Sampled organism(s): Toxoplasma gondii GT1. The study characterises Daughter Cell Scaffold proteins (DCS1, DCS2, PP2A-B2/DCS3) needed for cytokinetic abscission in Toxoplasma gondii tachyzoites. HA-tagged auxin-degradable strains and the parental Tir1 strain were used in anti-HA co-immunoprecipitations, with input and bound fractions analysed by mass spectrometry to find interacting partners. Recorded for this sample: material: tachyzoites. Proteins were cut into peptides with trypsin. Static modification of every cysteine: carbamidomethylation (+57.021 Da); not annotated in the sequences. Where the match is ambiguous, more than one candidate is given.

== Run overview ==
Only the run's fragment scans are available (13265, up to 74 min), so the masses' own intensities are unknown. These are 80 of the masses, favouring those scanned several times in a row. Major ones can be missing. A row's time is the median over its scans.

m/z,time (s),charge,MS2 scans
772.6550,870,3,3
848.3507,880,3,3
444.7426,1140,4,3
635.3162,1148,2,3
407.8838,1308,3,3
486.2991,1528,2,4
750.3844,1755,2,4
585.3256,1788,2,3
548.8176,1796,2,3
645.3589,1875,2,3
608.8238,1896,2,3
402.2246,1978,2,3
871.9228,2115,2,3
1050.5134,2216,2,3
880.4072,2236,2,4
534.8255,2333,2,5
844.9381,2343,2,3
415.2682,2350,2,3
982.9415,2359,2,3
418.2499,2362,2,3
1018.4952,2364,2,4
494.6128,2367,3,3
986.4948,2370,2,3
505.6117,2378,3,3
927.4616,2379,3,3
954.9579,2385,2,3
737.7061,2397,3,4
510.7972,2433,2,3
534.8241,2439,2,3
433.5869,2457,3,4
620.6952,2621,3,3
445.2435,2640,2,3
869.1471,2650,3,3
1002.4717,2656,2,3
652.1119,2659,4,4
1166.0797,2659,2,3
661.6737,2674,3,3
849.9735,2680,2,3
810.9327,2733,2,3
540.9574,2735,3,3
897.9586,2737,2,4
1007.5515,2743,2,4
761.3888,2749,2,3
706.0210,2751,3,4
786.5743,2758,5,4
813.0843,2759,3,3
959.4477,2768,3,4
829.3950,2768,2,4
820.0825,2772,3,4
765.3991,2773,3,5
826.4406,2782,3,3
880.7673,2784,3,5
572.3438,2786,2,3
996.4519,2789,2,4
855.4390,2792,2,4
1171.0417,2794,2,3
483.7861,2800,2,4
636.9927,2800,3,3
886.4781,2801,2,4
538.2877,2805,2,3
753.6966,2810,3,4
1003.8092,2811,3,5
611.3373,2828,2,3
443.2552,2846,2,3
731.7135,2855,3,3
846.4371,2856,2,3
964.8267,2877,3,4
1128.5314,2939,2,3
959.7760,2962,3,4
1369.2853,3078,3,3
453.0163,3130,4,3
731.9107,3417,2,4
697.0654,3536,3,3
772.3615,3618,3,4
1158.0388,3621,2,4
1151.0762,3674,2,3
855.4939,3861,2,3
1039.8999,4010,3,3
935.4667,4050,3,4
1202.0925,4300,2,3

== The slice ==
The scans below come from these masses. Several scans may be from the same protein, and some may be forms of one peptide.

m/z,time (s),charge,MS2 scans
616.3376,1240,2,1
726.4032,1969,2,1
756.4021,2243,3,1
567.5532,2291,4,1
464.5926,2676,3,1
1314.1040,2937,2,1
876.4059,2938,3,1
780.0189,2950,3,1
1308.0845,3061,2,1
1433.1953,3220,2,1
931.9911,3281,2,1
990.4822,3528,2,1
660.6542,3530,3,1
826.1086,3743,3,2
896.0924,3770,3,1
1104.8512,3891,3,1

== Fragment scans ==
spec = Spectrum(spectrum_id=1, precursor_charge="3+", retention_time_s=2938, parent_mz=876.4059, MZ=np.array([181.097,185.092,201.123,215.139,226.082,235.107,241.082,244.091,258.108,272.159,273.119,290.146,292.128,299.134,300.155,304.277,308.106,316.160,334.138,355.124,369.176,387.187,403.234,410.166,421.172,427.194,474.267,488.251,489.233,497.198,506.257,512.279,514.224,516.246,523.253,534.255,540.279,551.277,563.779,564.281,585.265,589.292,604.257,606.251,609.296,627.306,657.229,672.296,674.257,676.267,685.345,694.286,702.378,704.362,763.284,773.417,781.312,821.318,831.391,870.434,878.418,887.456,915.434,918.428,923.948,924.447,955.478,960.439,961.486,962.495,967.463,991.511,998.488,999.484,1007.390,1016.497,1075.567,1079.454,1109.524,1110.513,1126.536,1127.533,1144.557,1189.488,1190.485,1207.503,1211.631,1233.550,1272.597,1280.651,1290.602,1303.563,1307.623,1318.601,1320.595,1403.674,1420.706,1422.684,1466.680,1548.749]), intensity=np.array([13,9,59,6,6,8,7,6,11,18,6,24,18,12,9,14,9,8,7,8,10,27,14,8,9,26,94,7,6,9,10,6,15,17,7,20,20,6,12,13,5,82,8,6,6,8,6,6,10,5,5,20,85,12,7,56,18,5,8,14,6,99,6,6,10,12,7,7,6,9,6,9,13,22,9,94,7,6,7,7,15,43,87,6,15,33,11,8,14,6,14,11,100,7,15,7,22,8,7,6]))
Candidates, best first:
1. SLADFCSPSNQLYQENALDALDR, probability 99%
Marked peaks:
m/z 290.15: y_2 +DR
m/z 474.27: y_4 +AL
m/z 589.29: y_5 +D
m/z 702.38: y_6 +L
m/z 773.42: y_7 +A
m/z 887.46: y_8 +N
m/z 1016.50: y_9 +E
m/z 1144.56: y_10 +Q
m/z 1307.62: y_11 +Y
m/z 1420.71: y_12 +L
m/z 1548.75: y_13 +Q
m/z 923.95: y_16²⁺ +PSN
m/z 967.46: y_17²⁺ +S
m/z 201.12: b_2 +SL
m/z 272.16: b_3 +A
m/z 387.19: b_4 +D
m/z 534.26: b_5 +F
m/z 694.29: b_6 +C
m/z 781.31: b_7 +S
m/z 1079.45: b_10 +PSN
m/z 1207.50: b_11 +Q
m/z 1320.60: b_12 +L
m/z 273.12: y_2-NH3
m/z 685.35: y_6-NH3
m/z 870.43: y_8-NH3
m/z 998.49: y_9-H2O
m/z 1126.54: y_10-H2O
m/z 1127.53: y_10-NH3
m/z 563.78: y_10-H2O²⁺
m/z 1290.60: y_11-NH3
m/z 1403.67: y_12-NH3
m/z 915.43: y_16-NH3²⁺
m/z 369.18: b_4-H2O
m/z 516.25: b_5-H2O
m/z 1189.49: b_11-H2O
m/z 1190.49: b_11-NH3
m/z 1303.56: b_12-NH3
m/z 506.26: a_5
m/z 185.09: internal SP
m/z 226.08: internal EN-H2O
m/z 244.09: internal EN
m/z 258.11: internal QE
m/z 292.13: internal YQ
m/z 299.13: internal PSN
m/z 300.16: internal LAD
m/z 308.11: internal FC
m/z 334.14: internal ADF
m/z 421.17: internal YQE
m/z 427.19: internal PSNQ
m/z 540.28: internal PSNQL
m/z 564.28: y_10-H2O²⁺ isotope
m/z 924.45: y_16²⁺ isotope

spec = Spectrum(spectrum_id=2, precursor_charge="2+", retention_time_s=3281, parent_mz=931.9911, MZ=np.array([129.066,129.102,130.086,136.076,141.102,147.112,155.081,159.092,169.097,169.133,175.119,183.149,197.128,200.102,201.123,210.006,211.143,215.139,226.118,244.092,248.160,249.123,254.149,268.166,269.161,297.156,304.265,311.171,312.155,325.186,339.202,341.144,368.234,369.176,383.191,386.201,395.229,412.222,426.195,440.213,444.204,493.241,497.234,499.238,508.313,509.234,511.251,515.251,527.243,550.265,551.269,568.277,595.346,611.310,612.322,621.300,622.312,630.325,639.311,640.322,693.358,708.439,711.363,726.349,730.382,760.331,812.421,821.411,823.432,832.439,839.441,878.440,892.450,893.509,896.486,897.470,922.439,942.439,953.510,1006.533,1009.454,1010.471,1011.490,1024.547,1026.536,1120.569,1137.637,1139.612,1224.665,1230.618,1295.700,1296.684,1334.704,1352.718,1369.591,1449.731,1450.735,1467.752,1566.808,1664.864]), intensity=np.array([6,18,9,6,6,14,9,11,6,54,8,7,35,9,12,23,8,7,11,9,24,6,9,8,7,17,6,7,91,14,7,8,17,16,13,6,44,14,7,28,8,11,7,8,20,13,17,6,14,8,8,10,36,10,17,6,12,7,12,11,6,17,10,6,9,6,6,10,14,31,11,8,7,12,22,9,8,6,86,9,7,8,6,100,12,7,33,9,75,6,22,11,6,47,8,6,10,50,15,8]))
Candidates, best first:
1. AGAPVDGASLAGGMLSIFTK, probability 99%
Marked peaks:
m/z 147.11: y_1 +K
m/z 248.16: y_2 +T
m/z 395.23: y_3 +F
m/z 508.31: y_4 +I
m/z 595.35: y_5 +S
m/z 708.44: y_6 +L
m/z 896.49: y_8 +GM
m/z 953.51: y_9 +G
m/z 1024.55: y_10 +A
m/z 1137.64: y_11 +L
m/z 1224.67: y_12 +S
m/z 1295.70: y_13 +A
m/z 1352.72: y_14 +G
m/z 1467.75: y_15 +D
m/z 1566.81: y_16 +V
m/z 832.44: y_17²⁺ +P
m/z 129.07: b_2 +AG
m/z 200.10: b_3 +A
m/z 297.16: b_4 +P
m/z 511.25: b_6 +VD
m/z 568.28: b_7 +G
m/z 639.31: b_8 +A
m/z 726.35: b_9 +S
m/z 129.10: y_1-H2O
m/z 130.09: y_1-NH3
m/z 1006.53: y_10-H2O
m/z 1334.70: y_14-H2O
m/z 1449.73: y_15-H2O
m/z 823.43: y_17-H2O²⁺
m/z 493.24: b_6-H2O
m/z 550.27: b_7-H2O
m/z 621.30: b_8-H2O
m/z 821.41: b_10-H2O
m/z 892.45: b_11-H2O
m/z 1450.74: b_17-H2O
m/z 269.16: a_4
m/z 611.31: a_8
m/z 141.10: internal AP-CO
m/z 169.10: internal AP
m/z 169.13: internal PV-CO
m/z 197.13: internal PV
m/z 201.12: internal SL
m/z 226.12: internal GAP
m/z 244.09: internal DGA
m/z 249.12: internal FT
m/z 268.17: internal APV
m/z 312.16: internal PVD
m/z 325.19: internal GAPV
m/z 369.18: internal PVDG
m/z 383.19: internal APVD
m/z 440.21: internal PVDGA
m/z 527.24: internal PVDGAS

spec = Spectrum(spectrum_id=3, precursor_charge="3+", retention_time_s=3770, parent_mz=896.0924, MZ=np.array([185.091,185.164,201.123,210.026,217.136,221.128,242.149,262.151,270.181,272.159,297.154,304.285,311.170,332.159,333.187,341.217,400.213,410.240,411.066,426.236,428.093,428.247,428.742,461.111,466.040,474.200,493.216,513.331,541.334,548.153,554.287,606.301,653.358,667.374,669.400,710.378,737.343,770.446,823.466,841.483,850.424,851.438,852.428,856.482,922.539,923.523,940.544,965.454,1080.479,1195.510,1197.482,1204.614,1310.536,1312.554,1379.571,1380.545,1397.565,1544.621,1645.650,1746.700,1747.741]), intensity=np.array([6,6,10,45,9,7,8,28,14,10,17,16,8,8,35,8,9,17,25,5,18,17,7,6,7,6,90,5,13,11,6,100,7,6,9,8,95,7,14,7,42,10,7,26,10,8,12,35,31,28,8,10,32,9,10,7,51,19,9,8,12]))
Candidates, best first:
1. GVLSAIQTAVTTFSDDDDLMLCASR, probability 99%
Marked peaks:
m/z 262.15: y_2 +SR
m/z 333.19: y_3 +A
m/z 493.22: y_4 +C
m/z 606.30: y_5 +L
m/z 737.34: y_6 +M
m/z 850.42: y_7 +L
m/z 965.45: y_8 +D
m/z 1080.48: y_9 +D
m/z 1195.51: y_10 +D
m/z 1310.54: y_11 +D
m/z 1397.57: y_12 +S
m/z 1544.62: y_13 +F
m/z 270.18: b_3 +GVL
m/z 428.25: b_5 +SA
m/z 541.33: b_6 +I
m/z 669.40: b_7 +Q
m/z 770.45: b_8 +T
m/z 841.48: b_9 +A
m/z 940.54: b_10 +V
m/z 1379.57: y_12-H2O
m/z 1380.55: y_12-NH3
m/z 410.24: b_5-H2O
m/z 823.47: b_9-H2O
m/z 922.54: b_10-H2O
m/z 923.52: b_10-NH3
m/z 201.12: internal LS
m/z 242.15: internal IQ
m/z 272.16: internal LSA
m/z 461.11: internal DDDD

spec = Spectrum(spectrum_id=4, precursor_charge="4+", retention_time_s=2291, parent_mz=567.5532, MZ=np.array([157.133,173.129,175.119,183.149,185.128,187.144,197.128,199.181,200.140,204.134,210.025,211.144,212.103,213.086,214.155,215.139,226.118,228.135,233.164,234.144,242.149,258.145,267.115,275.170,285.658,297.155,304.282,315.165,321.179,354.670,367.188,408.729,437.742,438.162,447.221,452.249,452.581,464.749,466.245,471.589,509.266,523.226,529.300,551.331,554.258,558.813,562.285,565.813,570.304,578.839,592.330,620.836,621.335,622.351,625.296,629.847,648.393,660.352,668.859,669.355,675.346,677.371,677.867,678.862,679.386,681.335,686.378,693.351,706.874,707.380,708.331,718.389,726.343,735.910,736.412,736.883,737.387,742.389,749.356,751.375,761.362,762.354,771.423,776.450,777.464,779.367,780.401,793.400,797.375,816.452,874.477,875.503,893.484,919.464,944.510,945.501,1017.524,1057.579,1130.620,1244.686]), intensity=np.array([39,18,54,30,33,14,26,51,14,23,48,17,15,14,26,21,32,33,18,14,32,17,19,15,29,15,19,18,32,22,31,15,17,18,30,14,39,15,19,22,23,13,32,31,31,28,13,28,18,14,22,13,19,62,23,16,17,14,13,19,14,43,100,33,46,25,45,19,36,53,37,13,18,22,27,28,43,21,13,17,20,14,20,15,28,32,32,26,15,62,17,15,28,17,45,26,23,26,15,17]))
Candidates, best first:
1. NPDAGVATAVQSVIQHQTFKR, probability 99%
Marked peaks:
m/z 175.12: y_1 +R
m/z 551.33: y_4 +TFK
m/z 679.39: y_5 +Q
m/z 816.45: y_6 +H
m/z 408.73: y_6²⁺
m/z 944.51: y_7 +Q
m/z 1057.58: y_8 +I
m/z 529.30: y_8²⁺
m/z 578.84: y_9²⁺ +V
m/z 622.35: y_10²⁺ +S
m/z 686.38: y_11²⁺ +Q
m/z 735.91: y_12²⁺ +V
m/z 771.42: y_13²⁺ +A
m/z 718.39: y_20³⁺
m/z 212.10: b_2 +NP
m/z 554.26: b_6
m/z 625.30: b_7 +A
m/z 726.34: b_8 +T
m/z 797.38: b_9 +A
m/z 677.37: y_11-H2O²⁺
m/z 677.87: y_11-NH3²⁺
m/z 438.16: b_5-NH3
m/z 708.33: b_8-H2O
m/z 779.37: b_9-H2O
m/z 228.14: internal AGV
m/z 297.16: internal VQS-H2O
m/z 315.17: internal VQS
m/z 736.41: y_12²⁺ isotope

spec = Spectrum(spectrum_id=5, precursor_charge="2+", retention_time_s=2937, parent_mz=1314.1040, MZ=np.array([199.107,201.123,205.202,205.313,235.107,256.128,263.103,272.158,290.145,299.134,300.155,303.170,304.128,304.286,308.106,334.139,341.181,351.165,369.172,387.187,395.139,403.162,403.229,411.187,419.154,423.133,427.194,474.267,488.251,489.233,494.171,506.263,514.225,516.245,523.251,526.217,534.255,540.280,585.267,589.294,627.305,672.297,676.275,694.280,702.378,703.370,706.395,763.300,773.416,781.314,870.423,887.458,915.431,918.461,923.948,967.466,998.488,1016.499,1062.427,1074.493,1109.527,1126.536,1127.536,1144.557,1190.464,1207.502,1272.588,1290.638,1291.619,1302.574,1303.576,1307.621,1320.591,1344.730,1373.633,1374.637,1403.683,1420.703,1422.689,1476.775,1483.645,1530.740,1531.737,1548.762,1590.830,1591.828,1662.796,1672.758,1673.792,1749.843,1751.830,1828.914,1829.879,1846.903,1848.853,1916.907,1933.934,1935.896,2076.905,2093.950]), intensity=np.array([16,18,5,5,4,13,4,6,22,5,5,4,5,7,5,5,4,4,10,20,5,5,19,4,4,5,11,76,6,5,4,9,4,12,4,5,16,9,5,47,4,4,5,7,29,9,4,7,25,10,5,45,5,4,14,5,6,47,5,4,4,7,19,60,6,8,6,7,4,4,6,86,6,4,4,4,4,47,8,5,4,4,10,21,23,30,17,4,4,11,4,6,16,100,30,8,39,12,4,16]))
The same neutral mass as scan 1, at another charge and at about the same time. Shared peaks include scan 1's y_8, y_9, y_10, y_11, y_12, y_13, y_16²⁺ and y_17²⁺.
Candidates, best first:
1. SLADFCSPSNQLYQENALDALDR, probability 99%
Marked peaks:
m/z 290.15: y_2 +DR
m/z 403.23: y_3 +L
m/z 474.27: y_4 +A
m/z 589.29: y_5 +D
m/z 702.38: y_6 +L
m/z 773.42: y_7 +A
m/z 887.46: y_8 +N
m/z 1016.50: y_9 +E
m/z 1144.56: y_10 +Q
m/z 1307.62: y_11 +Y
m/z 1420.70: y_12 +L
m/z 1548.76: y_13 +Q
m/z 1662.80: y_14 +N
m/z 1749.84: y_15 +S
m/z 1846.90: y_16 +P
m/z 923.95: y_16²⁺
m/z 1933.93: y_17 +S
m/z 967.47: y_17²⁺
m/z 2093.95: y_18 +C
m/z 201.12: b_2 +SL
m/z 272.16: b_3 +A
m/z 387.19: b_4 +D
m/z 534.26: b_5 +F
m/z 694.28: b_6 +C
m/z 781.31: b_7 +S
m/z 1207.50: b_11
m/z 1320.59: b_12 +L
m/z 1483.65: b_13 +Y
m/z 870.42: y_8-NH3
m/z 998.49: y_9-H2O
m/z 1127.54: y_10-NH3
m/z 1403.68: y_12-NH3
m/z 1530.74: y_13-H2O
m/z 1531.74: y_13-NH3
m/z 1829.88: y_16-NH3
m/z 915.43: y_16-NH3²⁺
m/z 1916.91: y_17-NH3
m/z 516.25: b_5-H2O
m/z 676.28: b_6-H2O
m/z 763.30: b_7-H2O
m/z 1062.43: b_10-NH3
m/z 1302.57: b_12-H2O
m/z 506.26: a_5
m/z 235.11: internal DF-CO
m/z 263.10: internal DF
m/z 299.13: internal PSN
m/z 300.16: internal LAD
m/z 308.11: internal FC
m/z 334.14: internal ADF
m/z 395.14: internal FCS
m/z 423.13: internal DFC
m/z 427.19: internal PSNQ
m/z 494.17: internal ADFC
m/z 540.28: internal PSNQL

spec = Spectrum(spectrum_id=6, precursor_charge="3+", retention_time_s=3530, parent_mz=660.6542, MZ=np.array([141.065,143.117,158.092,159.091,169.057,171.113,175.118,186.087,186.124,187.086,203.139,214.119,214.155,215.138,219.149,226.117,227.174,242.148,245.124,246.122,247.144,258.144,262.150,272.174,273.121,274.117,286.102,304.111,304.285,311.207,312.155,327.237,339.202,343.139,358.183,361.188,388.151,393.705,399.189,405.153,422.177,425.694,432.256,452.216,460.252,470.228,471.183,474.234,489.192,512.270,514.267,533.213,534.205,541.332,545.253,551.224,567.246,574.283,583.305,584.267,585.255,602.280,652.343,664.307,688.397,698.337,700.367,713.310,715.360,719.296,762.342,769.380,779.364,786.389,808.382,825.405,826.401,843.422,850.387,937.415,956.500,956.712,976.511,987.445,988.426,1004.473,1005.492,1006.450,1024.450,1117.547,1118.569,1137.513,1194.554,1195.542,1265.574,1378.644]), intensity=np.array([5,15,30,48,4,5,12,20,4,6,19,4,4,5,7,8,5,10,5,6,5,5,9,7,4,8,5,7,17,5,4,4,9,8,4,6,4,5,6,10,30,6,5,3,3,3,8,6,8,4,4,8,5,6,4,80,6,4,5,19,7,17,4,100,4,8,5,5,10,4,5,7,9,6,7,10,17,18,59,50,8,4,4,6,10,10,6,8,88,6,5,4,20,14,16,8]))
Candidates, best first:
1. NASDTILAGISSWIECSR, probability 99%
Marked peaks:
m/z 175.12: y_1 +R
m/z 262.15: y_2 +S
m/z 422.18: y_3 +C
m/z 551.22: y_4 +E
m/z 664.31: y_5 +I
m/z 850.39: y_6 +W
m/z 425.69: y_6²⁺
m/z 937.42: y_7 +S
m/z 1024.45: y_8 +S
m/z 1194.55: y_10 +GI
m/z 1265.57: y_11 +A
m/z 186.09: b_2 +NA
m/z 273.12: b_3 +S
m/z 388.15: b_4 +D
m/z 489.19: b_5 +T
m/z 602.28: b_6 +I
m/z 715.36: b_7 +L
m/z 786.39: b_8 +A
m/z 843.42: b_9 +G
m/z 956.50: b_10 +I
m/z 405.15: y_3-NH3
m/z 533.21: y_4-H2O
m/z 534.21: y_4-NH3
m/z 1006.45: y_8-H2O
m/z 471.18: b_5-H2O
m/z 584.27: b_6-H2O
m/z 585.26: b_6-NH3
m/z 698.34: b_7-NH3
m/z 769.38: b_8-NH3
m/z 825.41: b_9-H2O
m/z 826.40: b_9-NH3
m/z 158.09: a_2
m/z 245.12: a_3
m/z 574.28: a_6
m/z 143.12: internal GI-CO
m/z 171.11: internal GI
m/z 215.14: internal TI
m/z 227.17: internal IL
m/z 242.15: internal LAG
m/z 246.12: internal SW-CO
m/z 258.14: internal GIS
m/z 274.12: internal SW
m/z 286.10: internal SDT-H2O
m/z 304.11: internal SDT
m/z 474.23: internal ISSW
m/z 159.09: imm. W

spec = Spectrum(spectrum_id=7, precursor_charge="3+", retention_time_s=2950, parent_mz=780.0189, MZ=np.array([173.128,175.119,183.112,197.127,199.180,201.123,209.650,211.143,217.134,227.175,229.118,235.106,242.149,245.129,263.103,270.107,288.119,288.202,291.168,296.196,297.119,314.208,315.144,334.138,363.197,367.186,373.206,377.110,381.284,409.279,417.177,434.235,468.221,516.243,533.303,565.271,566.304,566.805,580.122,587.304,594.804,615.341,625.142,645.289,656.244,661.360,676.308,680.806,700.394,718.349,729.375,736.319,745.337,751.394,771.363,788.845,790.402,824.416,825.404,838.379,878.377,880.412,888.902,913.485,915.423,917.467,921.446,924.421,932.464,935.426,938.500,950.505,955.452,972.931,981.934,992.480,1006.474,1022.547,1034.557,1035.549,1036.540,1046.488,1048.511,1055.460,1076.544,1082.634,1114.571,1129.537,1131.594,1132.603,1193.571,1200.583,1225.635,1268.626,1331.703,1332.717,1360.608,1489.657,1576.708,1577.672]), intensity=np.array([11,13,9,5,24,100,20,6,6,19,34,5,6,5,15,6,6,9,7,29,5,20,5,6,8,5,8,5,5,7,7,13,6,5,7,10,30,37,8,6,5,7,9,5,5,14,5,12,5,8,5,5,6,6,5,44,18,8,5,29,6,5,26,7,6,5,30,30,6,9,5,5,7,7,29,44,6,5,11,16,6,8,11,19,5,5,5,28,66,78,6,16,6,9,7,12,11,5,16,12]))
Candidates, best first:
1. DLFDATVSECAHAMEQVASTR, probability 99%
Marked peaks:
m/z 175.12: y_1 +R
m/z 363.20: y_3 +ST
m/z 434.24: y_4 +A
m/z 533.30: y_5 +V
m/z 661.36: y_6 +Q
m/z 790.40: y_7 +E
m/z 921.45: y_8 +M
m/z 992.48: y_9 +A
m/z 1129.54: y_10 +H
m/z 565.27: y_10²⁺
m/z 1200.58: y_11 +A
m/z 1360.61: y_12 +C
m/z 680.81: y_12²⁺
m/z 1489.66: y_13 +E
m/z 745.34: y_13²⁺
m/z 788.85: y_14²⁺ +S
m/z 838.38: y_15²⁺ +V
m/z 888.90: y_16²⁺ +T
m/z 924.42: y_17²⁺ +A
m/z 981.93: y_18²⁺ +D
m/z 1055.46: y_19²⁺ +F
m/z 229.12: b_2 +DL
m/z 736.32: y_13-H2O²⁺
m/z 915.42: y_17-H2O²⁺
m/z 972.93: y_18-H2O²⁺
m/z 645.29: b_6-H2O
m/z 201.12: a_2
m/z 235.11: internal FD-CO
m/z 263.10: internal FD
m/z 270.11: internal DAT-H2O
m/z 288.12: internal DAT
m/z 334.14: internal FDA
m/z 377.11: internal SEC

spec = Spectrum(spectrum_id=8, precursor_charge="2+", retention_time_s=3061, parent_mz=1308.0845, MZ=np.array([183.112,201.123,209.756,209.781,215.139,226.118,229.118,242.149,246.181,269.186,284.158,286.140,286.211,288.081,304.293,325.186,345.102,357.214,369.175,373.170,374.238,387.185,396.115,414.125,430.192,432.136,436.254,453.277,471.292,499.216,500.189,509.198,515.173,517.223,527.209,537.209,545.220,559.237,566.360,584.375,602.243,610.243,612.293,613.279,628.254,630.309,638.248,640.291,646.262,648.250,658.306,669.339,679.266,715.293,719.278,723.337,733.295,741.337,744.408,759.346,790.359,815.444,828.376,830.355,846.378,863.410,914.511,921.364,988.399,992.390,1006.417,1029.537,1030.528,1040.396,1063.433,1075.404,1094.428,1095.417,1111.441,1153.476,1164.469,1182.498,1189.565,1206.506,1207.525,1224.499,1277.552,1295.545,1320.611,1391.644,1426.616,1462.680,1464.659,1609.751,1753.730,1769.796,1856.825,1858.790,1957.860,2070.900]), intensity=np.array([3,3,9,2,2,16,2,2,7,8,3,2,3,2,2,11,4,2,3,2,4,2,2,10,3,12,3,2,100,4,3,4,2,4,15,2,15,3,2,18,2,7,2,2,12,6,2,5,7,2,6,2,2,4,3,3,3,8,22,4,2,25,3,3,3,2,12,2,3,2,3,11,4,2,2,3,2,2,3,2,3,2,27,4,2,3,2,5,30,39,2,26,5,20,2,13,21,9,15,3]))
Candidates, best first:
1. ISGDGDLTSCFAAMCDVACLPQVK, probability 99%
Marked peaks:
m/z 246.18: y_2 +VK
m/z 374.24: y_3 +Q
m/z 471.29: y_4 +P
m/z 584.38: y_5 +L
m/z 744.41: y_6 +C
m/z 815.44: y_7 +A
m/z 914.51: y_8 +V
m/z 1029.54: y_9 +D
m/z 1189.57: y_10 +C
m/z 1320.61: y_11 +M
m/z 1391.64: y_12 +A
m/z 1462.68: y_13 +A
m/z 1609.75: y_14 +F
m/z 1769.80: y_15 +C
m/z 1856.83: y_16 +S
m/z 1957.86: y_17 +T
m/z 201.12: b_2 +IS
m/z 373.17: b_4 +GD
m/z 430.19: b_5 +G
m/z 545.22: b_6 +D
m/z 658.31: b_7 +L
m/z 759.35: b_8 +T
m/z 846.38: b_9 +S
m/z 1006.42: b_10 +C
m/z 1153.48: b_11 +F
m/z 1295.55: b_13 +AA
m/z 357.21: y_3-NH3
m/z 723.34: y_13-NH3²⁺
m/z 183.11: b_2-H2O
m/z 527.21: b_6-H2O
m/z 640.29: b_7-H2O
m/z 741.34: b_8-H2O
m/z 828.38: b_9-H2O
m/z 988.40: b_10-H2O
m/z 1206.51: b_12-H2O
m/z 1277.55: b_13-H2O
m/z 517.22: a_6
m/z 630.31: a_7
m/z 215.14: internal LT
m/z 226.12: internal PQ
m/z 229.12: internal DL
m/z 286.14: internal GDL
m/z 288.08: internal DGD
m/z 325.19: internal PQV
m/z 345.10: internal GDGD
m/z 387.19: internal GDLT

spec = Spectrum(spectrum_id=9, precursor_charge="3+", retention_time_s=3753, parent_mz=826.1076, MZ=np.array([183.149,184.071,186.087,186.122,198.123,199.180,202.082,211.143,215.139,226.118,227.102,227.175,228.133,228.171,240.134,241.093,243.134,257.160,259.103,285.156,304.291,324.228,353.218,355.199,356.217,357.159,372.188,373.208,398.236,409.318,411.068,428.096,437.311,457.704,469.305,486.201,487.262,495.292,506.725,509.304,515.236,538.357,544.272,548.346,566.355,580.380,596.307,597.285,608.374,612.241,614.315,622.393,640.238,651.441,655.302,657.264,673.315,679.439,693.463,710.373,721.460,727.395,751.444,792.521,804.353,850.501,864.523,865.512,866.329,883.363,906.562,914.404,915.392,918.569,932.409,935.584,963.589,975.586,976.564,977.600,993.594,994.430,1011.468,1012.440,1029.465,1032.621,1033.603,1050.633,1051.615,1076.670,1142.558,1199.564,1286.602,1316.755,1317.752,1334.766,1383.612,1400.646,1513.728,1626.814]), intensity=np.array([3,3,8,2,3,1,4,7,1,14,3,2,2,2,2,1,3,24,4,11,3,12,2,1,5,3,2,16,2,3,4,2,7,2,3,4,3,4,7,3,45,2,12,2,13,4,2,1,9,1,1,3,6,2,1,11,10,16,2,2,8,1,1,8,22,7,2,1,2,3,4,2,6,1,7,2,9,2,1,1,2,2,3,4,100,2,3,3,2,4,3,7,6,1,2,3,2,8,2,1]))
Candidates, best first:
1. AGGVPLLIELINSGLPQMEGNPEK, probability 99%
Marked peaks:
m/z 373.21: y_3 +PEK
m/z 544.27: y_5 +GN
m/z 673.32: y_6 +E
m/z 804.35: y_7 +M
m/z 932.41: y_8 +Q
m/z 1029.47: y_9 +P
m/z 515.24: y_9²⁺
m/z 1142.56: y_10 +L
m/z 1199.56: y_11 +G
m/z 1286.60: y_12 +S
m/z 1400.65: y_13 +N
m/z 1513.73: y_14 +I
m/z 1626.81: y_15 +L
m/z 186.09: b_3 +AGG
m/z 285.16: b_4 +V
m/z 495.29: b_6 +PL
m/z 608.37: b_7 +L
m/z 721.46: b_8 +I
m/z 850.50: b_9 +E
m/z 963.59: b_10 +L
m/z 1076.67: b_11 +I
m/z 1334.77: b_14 +NSG
m/z 355.20: y_3-H2O
m/z 655.30: y_6-H2O
m/z 914.40: y_8-H2O
m/z 915.39: y_8-NH3
m/z 457.70: y_8-H2O²⁺
m/z 1012.44: y_9-NH3
m/z 506.73: y_9-NH3²⁺
m/z 1383.61: y_13-NH3
m/z 1316.76: b_14-H2O
m/z 257.16: a_4
m/z 580.38: a_7
m/z 693.46: a_8
m/z 183.15: internal PL-CO
m/z 184.07: internal NS-H2O
m/z 198.12: internal PQ-CO
m/z 199.18: internal LL-CO
m/z 202.08: internal NS
m/z 211.14: internal PL
m/z 215.14: internal IE-CO
m/z 226.12: internal PQ
m/z 227.10: internal PE
m/z 227.18: internal LL
m/z 228.13: internal IN
m/z 241.09: internal NSG-H2O
m/z 243.13: internal IE
m/z 259.10: internal NSG
m/z 324.23: internal PLL
m/z 356.22: internal LIE
m/z 357.16: internal PQM
m/z 372.19: internal INSG
m/z 437.31: internal PLLI
m/z 469.31: internal LLIE
m/z 486.20: internal PQME
m/z 566.36: internal PLLIE
m/z 657.26: internal PQMEGN
m/z 679.44: internal PLLIEL

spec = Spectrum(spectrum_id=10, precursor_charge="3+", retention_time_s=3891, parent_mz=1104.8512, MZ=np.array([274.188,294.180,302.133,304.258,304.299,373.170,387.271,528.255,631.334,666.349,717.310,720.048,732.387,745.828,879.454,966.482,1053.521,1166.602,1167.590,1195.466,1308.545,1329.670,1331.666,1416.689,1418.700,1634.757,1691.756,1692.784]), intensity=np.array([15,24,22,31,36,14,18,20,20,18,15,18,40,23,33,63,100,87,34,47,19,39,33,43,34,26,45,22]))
Candidates, best first:
1. TAEAGSAEYDEALVTLGSMSYISSFTDEIVR, probability 99%
Marked peaks:
m/z 274.19: y_2 +VR
m/z 387.27: y_3 +I
m/z 631.33: y_5 +DE
m/z 732.39: y_6 +T
m/z 879.45: y_7 +F
m/z 966.48: y_8 +S
m/z 1053.52: y_9 +S
m/z 1166.60: y_10 +I
m/z 1329.67: y_11 +Y
m/z 1416.69: y_12 +S
m/z 1634.76: y_14 +SM
m/z 302.13: b_3 +TAE
m/z 373.17: b_4 +A
m/z 717.31: b_8
m/z 1195.47: b_12
m/z 1308.55: b_13 +L

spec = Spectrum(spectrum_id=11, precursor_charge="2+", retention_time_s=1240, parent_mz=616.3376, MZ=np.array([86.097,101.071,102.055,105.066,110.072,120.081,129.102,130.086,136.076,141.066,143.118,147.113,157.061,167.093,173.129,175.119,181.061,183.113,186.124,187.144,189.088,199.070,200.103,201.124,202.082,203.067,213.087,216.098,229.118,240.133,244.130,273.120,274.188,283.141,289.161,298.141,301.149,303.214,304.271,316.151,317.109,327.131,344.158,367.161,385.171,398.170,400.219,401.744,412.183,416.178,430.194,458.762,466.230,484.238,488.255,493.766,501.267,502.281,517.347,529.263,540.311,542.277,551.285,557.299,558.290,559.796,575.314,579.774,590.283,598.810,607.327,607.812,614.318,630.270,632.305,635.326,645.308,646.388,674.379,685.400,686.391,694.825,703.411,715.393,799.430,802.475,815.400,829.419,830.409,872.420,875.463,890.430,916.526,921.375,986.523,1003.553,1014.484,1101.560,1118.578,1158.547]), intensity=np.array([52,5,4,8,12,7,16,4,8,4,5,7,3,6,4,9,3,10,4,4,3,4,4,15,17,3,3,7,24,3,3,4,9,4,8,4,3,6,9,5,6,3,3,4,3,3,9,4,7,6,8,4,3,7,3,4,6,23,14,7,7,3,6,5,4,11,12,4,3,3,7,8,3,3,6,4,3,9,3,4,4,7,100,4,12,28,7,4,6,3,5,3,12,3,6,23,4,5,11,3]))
Candidates, best first:
1. IDSNVGETLRK, probability 99%
Marked peaks:
m/z 147.11: y_1 +K
m/z 303.21: y_2 +R
m/z 517.35: y_4 +TL
m/z 646.39: y_5 +E
m/z 703.41: y_6 +G
m/z 802.48: y_7 +V
m/z 401.74: y_7²⁺
m/z 916.53: y_8 +N
m/z 458.76: y_8²⁺
m/z 1003.55: y_9 +S
m/z 502.28: y_9²⁺
m/z 1118.58: y_10 +D
m/z 559.80: y_10²⁺
m/z 229.12: b_2 +ID
m/z 316.15: b_3 +S
m/z 430.19: b_4 +N
m/z 529.26: b_5 +V
m/z 129.10: y_1-H2O
m/z 130.09: y_1-NH3
m/z 685.40: y_6-H2O
m/z 686.39: y_6-NH3
m/z 986.52: y_9-NH3
m/z 493.77: y_9-NH3²⁺
m/z 1101.56: y_10-NH3
m/z 551.29: y_10-NH3²⁺
m/z 298.14: b_3-H2O
m/z 412.18: b_4-H2O
m/z 201.12: a_2
m/z 501.27: a_5
m/z 607.33: precursor-H2O²⁺
m/z 202.08: internal SN
m/z 203.07: internal DS
m/z 283.14: internal SNV-H2O
m/z 301.15: internal SNV
m/z 317.11: internal DSN
m/z 416.18: internal DSNV
m/z 86.10: imm. L/I
m/z 102.06: imm. E

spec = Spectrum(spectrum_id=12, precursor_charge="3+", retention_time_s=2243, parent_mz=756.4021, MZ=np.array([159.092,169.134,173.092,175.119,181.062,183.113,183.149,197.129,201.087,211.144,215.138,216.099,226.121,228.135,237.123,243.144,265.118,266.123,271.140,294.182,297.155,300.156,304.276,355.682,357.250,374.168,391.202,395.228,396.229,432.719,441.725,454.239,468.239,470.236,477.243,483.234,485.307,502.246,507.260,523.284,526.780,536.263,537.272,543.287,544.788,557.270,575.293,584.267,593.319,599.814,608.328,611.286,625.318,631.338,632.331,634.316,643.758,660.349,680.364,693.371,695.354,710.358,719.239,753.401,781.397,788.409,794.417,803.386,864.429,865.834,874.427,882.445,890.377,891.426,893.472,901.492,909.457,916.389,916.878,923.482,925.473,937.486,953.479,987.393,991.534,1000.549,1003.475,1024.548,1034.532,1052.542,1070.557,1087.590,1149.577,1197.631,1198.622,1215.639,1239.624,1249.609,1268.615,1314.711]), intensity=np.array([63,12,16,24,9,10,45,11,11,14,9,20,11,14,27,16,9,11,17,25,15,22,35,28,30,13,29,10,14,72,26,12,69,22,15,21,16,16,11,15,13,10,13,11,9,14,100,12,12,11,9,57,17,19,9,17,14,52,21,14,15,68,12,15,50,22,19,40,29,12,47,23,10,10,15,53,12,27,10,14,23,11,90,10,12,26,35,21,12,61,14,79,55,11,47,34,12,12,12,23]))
Candidates, best first:
1. RNPDAGVATAVQSVIQHQTFK, probability 99%
Marked peaks:
m/z 294.18: y_2 +FK
m/z 395.23: y_3 +T
m/z 523.28: y_4 +Q
m/z 660.35: y_5 +H
m/z 788.41: y_6 +Q
m/z 901.49: y_7 +I
m/z 1000.55: y_8 +V
m/z 1087.59: y_9 +S
m/z 1215.64: y_10 +Q
m/z 608.33: y_10²⁺
m/z 1314.71: y_11 +V
m/z 693.37: y_12²⁺ +A
m/z 483.23: b_4
m/z 611.29: b_6 +AG
m/z 710.36: b_7 +V
m/z 355.68: b_7²⁺
m/z 781.40: b_8 +A
m/z 391.20: b_8²⁺
m/z 882.45: b_9 +T
m/z 441.73: b_9²⁺
m/z 953.48: b_10 +A
m/z 477.24: b_10²⁺
m/z 1052.54: b_11 +V
m/z 526.78: b_11²⁺
m/z 634.32: b_13²⁺ +QS
m/z 1070.56: y_9-NH3
m/z 1197.63: y_10-H2O
m/z 1198.62: y_10-NH3
m/z 599.81: y_10-NH3²⁺
m/z 536.26: b_5-H2O
m/z 864.43: b_9-H2O
m/z 432.72: b_9-H2O²⁺
m/z 468.24: b_10-H2O²⁺
m/z 1034.53: b_11-H2O
m/z 1249.61: b_13-H2O
m/z 625.32: b_13-H2O²⁺
m/z 753.40: a_8
m/z 1024.55: a_11
m/z 173.09: internal AT
m/z 216.10: internal QS
m/z 228.14: internal VQ
m/z 266.12: internal QH

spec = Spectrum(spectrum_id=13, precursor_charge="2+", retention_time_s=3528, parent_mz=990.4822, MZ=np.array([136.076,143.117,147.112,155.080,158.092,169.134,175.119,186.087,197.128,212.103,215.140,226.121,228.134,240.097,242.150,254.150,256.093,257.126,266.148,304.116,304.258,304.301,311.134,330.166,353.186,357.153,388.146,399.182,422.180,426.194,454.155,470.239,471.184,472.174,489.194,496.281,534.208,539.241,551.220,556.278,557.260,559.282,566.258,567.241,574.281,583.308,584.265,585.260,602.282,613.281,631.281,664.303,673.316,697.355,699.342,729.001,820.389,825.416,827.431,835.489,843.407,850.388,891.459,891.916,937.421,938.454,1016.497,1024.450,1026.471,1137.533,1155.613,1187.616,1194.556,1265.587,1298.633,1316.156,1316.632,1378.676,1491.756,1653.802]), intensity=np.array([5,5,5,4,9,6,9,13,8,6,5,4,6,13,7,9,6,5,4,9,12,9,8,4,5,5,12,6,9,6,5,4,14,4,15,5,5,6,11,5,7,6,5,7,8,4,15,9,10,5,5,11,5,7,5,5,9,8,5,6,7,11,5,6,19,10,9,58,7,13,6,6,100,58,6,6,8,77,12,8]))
Same neutral mass as scan 6, at another charge and at about the same time. Shared peaks include scan 6's y_3, y_4, y_5, y_6, y_7, y_8, y_10 and y_11.
Candidates, best first:
1. NASDTILAGISSWIECSR, probability 99%
Marked peaks:
m/z 175.12: y_1 +R
m/z 422.18: y_3 +CS
m/z 551.22: y_4 +E
m/z 664.30: y_5 +I
m/z 850.39: y_6 +W
m/z 937.42: y_7 +S
m/z 1024.45: y_8 +S
m/z 1137.53: y_9 +I
m/z 1194.56: y_10 +G
m/z 1265.59: y_11 +A
m/z 1378.68: y_12 +L
m/z 1491.76: y_13 +I
m/z 186.09: b_2 +NA
m/z 388.15: b_4 +SD
m/z 489.19: b_5 +T
m/z 602.28: b_6 +I
m/z 843.41: b_9 +LAG
m/z 1316.63: b_13
m/z 256.09: b_3-NH3
m/z 471.18: b_5-H2O
m/z 472.17: b_5-NH3
m/z 584.27: b_6-H2O
m/z 697.36: b_7-H2O
m/z 825.42: b_9-H2O
m/z 1298.63: b_13-H2O
m/z 158.09: a_2
m/z 574.28: a_6
m/z 197.13: internal TI-H2O
m/z 215.14: internal TI
m/z 242.15: internal LAG
m/z 304.12: internal SDT
m/z 330.17: internal DTI

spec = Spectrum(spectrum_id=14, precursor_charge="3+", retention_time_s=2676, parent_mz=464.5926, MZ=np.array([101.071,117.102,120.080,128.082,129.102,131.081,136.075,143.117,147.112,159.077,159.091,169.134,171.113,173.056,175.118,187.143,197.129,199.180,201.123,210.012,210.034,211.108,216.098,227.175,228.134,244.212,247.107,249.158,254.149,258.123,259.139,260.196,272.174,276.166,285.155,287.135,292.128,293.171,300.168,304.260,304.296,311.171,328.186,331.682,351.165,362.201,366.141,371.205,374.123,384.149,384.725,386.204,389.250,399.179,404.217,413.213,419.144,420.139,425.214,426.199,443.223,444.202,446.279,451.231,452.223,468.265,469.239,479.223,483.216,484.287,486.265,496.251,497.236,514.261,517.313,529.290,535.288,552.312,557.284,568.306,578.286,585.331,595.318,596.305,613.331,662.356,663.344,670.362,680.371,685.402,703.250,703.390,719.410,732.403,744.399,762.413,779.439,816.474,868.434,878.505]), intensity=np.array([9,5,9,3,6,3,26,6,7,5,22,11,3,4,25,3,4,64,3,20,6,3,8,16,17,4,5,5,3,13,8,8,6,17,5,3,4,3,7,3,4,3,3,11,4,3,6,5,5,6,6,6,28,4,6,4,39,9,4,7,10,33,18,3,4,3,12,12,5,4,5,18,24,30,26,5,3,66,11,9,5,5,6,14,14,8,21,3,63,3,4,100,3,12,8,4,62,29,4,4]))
Candidates, best first:
1. TGGLNAVVQYLTR, probability 99%
Marked peaks:
m/z 175.12: y_1 +R
m/z 276.17: y_2 +T
m/z 389.25: y_3 +L
m/z 552.31: y_4 +Y
m/z 680.37: y_5 +Q
m/z 779.44: y_6 +V
m/z 878.51: y_7 +V
m/z 159.08: b_2 +TG
m/z 216.10: b_3 +G
m/z 443.22: b_5 +LN
m/z 514.26: b_6 +A
m/z 613.33: b_7 +V
m/z 259.14: y_2-NH3
m/z 535.29: y_4-NH3
m/z 662.36: y_5-H2O
m/z 663.34: y_5-NH3
m/z 331.68: y_5-H2O²⁺
m/z 762.41: y_6-NH3
m/z 311.17: b_4-H2O
m/z 425.21: b_5-H2O
m/z 426.20: b_5-NH3
m/z 496.25: b_6-H2O
m/z 497.24: b_6-NH3
m/z 595.32: b_7-H2O
m/z 596.31: b_7-NH3
m/z 131.08: a_2
m/z 486.27: a_6
m/z 585.33: a_7
m/z 143.12: internal GL-CO
m/z 171.11: internal GL
m/z 228.13: internal LN
m/z 285.16: internal GLN
m/z 292.13: internal QY
m/z 101.07: imm. Q
m/z 136.08: imm. Y
Likely co-fragmented peptide: ILWAWIK, 2+, precursor 465.28. Ions: y_1 147.11, b_2 227.18, y_2 260.20, b_4 484.29, y_4 517.31, y_5 703.39, y_6 816.47

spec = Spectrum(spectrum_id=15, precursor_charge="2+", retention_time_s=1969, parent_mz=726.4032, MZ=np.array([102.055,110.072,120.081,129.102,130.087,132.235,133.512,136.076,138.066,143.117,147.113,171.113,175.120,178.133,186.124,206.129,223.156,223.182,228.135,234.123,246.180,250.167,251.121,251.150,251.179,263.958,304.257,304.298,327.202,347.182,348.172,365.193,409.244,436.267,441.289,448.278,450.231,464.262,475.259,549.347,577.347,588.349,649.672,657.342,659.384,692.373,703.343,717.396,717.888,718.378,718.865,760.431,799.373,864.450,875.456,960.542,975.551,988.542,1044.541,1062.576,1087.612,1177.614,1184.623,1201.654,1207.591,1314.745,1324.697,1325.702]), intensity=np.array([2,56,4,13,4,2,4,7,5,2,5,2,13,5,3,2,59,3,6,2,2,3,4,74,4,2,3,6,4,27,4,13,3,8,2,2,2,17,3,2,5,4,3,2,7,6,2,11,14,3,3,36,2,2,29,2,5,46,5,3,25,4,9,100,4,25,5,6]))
Candidates, best first:
1. HLNVLDTAIQTAR, probability 99%
Marked peaks:
m/z 175.12: y_1 +R
m/z 475.26: y_4 +QTA
m/z 588.35: y_5 +I
m/z 659.38: y_6 +A
m/z 760.43: y_7 +T
m/z 875.46: y_8 +D
m/z 988.54: y_9 +L
m/z 1087.61: y_10 +V
m/z 1201.65: y_11 +N
m/z 1314.75: y_12 +L
m/z 251.15: b_2 +HL
m/z 365.19: b_3 +N
m/z 464.26: b_4 +V
m/z 577.35: b_5 +L
m/z 692.37: b_6 +D
m/z 864.45: b_8 +TA
m/z 1184.62: y_11-NH3
m/z 347.18: b_3-H2O
m/z 223.16: a_2
m/z 436.27: a_4
m/z 549.35: a_5
m/z 717.40: precursor-H2O²⁺
m/z 717.89: precursor-NH3²⁺
m/z 228.14: internal LN
m/z 327.20: internal LNV
m/z 110.07: imm. H

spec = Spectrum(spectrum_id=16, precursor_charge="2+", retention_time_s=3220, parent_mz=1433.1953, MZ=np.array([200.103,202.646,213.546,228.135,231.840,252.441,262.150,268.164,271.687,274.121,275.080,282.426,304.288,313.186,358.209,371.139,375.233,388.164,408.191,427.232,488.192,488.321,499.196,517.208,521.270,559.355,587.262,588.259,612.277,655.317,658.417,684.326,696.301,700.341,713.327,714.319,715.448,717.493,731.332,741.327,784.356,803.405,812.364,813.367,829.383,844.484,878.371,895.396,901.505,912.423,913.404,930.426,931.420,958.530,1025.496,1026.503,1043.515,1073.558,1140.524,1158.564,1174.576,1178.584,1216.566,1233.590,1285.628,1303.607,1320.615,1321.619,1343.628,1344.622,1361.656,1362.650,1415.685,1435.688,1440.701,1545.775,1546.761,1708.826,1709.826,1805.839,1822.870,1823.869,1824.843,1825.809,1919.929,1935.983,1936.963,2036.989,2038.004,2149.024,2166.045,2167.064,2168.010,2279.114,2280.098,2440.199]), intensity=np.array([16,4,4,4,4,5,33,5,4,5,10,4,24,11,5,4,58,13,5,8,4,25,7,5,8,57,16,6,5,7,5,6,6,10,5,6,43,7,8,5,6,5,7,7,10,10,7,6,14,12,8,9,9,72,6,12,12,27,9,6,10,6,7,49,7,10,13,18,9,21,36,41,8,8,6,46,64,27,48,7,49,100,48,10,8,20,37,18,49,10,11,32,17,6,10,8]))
Candidates, best first:
1. AQLNCLETLNYLAQCDGGEGVAILSR, probability 99%
Marked peaks:
m/z 262.15: y_2 +SR
m/z 375.23: y_3 +L
m/z 488.32: y_4 +I
m/z 559.36: y_5 +A
m/z 658.42: y_6 +V
m/z 715.45: y_7 +G
m/z 844.48: y_8 +E
m/z 901.51: y_9 +G
m/z 958.53: y_10 +G
m/z 1073.56: y_11 +D
m/z 1233.59: y_12 +C
m/z 1361.66: y_13 +Q
m/z 1545.78: y_15 +LA
m/z 1708.83: y_16 +Y
m/z 1822.87: y_17 +N
m/z 1935.98: y_18 +L
m/z 2036.99: y_19 +T
m/z 2166.05: y_20 +E
m/z 2279.11: y_21 +L
m/z 200.10: b_2 +AQ
m/z 313.19: b_3 +L
m/z 427.23: b_4 +N
m/z 587.26: b_5 +C
m/z 700.34: b_6 +L
m/z 829.38: b_7 +E
m/z 930.43: b_8 +T
m/z 1043.52: b_9 +L
m/z 1320.62: b_11 +NY
m/z 358.21: y_3-NH3
m/z 1216.57: y_12-NH3
m/z 1343.63: y_13-H2O
m/z 1344.62: y_13-NH3
m/z 1805.84: y_17-NH3
m/z 2149.02: y_20-NH3
m/z 812.36: b_7-NH3
m/z 912.42: b_8-H2O
m/z 913.40: b_8-NH3
m/z 1025.50: b_9-H2O
m/z 1026.50: b_9-NH3
m/z 1140.52: b_10-NH3
m/z 1303.61: b_11-NH3
m/z 1415.69: b_12-H2O
m/z 228.14: internal LN
m/z 274.12: internal CL
m/z 275.08: internal NC
m/z 388.16: internal LNC
m/z 517.21: internal NCLE
m/z 1321.62: b_11 isotope
m/z 1362.65: y_13 isotope
m/z 1709.83: y_16 isotope
m/z 1823.87: y_17 isotope

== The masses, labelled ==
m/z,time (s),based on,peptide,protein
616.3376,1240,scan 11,IDSNVGETLRK,Putative anonymous antigen-1 (S7W1P0)
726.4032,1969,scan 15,HLNVLDTAIQTAR,Putative anonymous antigen-1 (S7W1P0)
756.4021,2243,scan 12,RNPDAGVATAVQSVIQHQTFK,Putative anonymous antigen-1 (S7W1P0)
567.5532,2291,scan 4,NPDAGVATAVQSVIQHQTFKR,Putative anonymous antigen-1 (S7W1P0)
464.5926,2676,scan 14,TGGLNAVVQYLTR,Putative anonymous antigen-1 (S7W1P0)
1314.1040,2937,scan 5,SLADFCSPSNQLYQENALDALDR,Putative anonymous antigen-1 (S7W1P0)
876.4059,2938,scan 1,SLADFCSPSNQLYQENALDALDR,Putative anonymous antigen-1 (S7W1P0)
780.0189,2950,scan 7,DLFDATVSECAHAMEQVASTR,Putative anonymous antigen-1 (S7W1P0)
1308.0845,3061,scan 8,ISGDGDLTSCFAAMCDVACLPQVK,Putative anonymous antigen-1 (S7W1P0)
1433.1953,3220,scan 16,AQLNCLETLNYLAQCDGGEGVAILSR,Putative anonymous antigen-1 (S7W1P0)
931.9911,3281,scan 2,AGAPVDGASLAGGMLSIFTK,Putative anonymous antigen-1 (S7W1P0)
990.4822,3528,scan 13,NASDTILAGISSWIECSR,Putative anonymous antigen-1 (S7W1P0)
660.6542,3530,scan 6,NASDTILAGISSWIECSR,Putative anonymous antigen-1 (S7W1P0)
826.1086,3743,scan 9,AGGVPLLIELINSGLPQMEGNPEK,Putative anonymous antigen-1 (S7W1P0)
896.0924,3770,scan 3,GVLSAIQTAVTTFSDDDDLMLCASR,Putative anonymous antigen-1 (S7W1P0)
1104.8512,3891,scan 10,TAEAGSAEYDEALVTLGSMSYISSFTDEIVR,Putative anonymous antigen-1 (S7W1P0)

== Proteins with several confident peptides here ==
- Scans 1, 2, 3, 4, 5, 6, 7, 8, 9, 10, 11, 12, 13, 14, 15 and 16: 14 peptides of Putative anonymous antigen-1 (TGGT1_312630, S7W1P0). These scans cover residues 8-29, 37-84, 140-159, 277-331, 570-582, 612-629, 649-672, 727-765, 786-796 and 911-931 of its 2639 residues.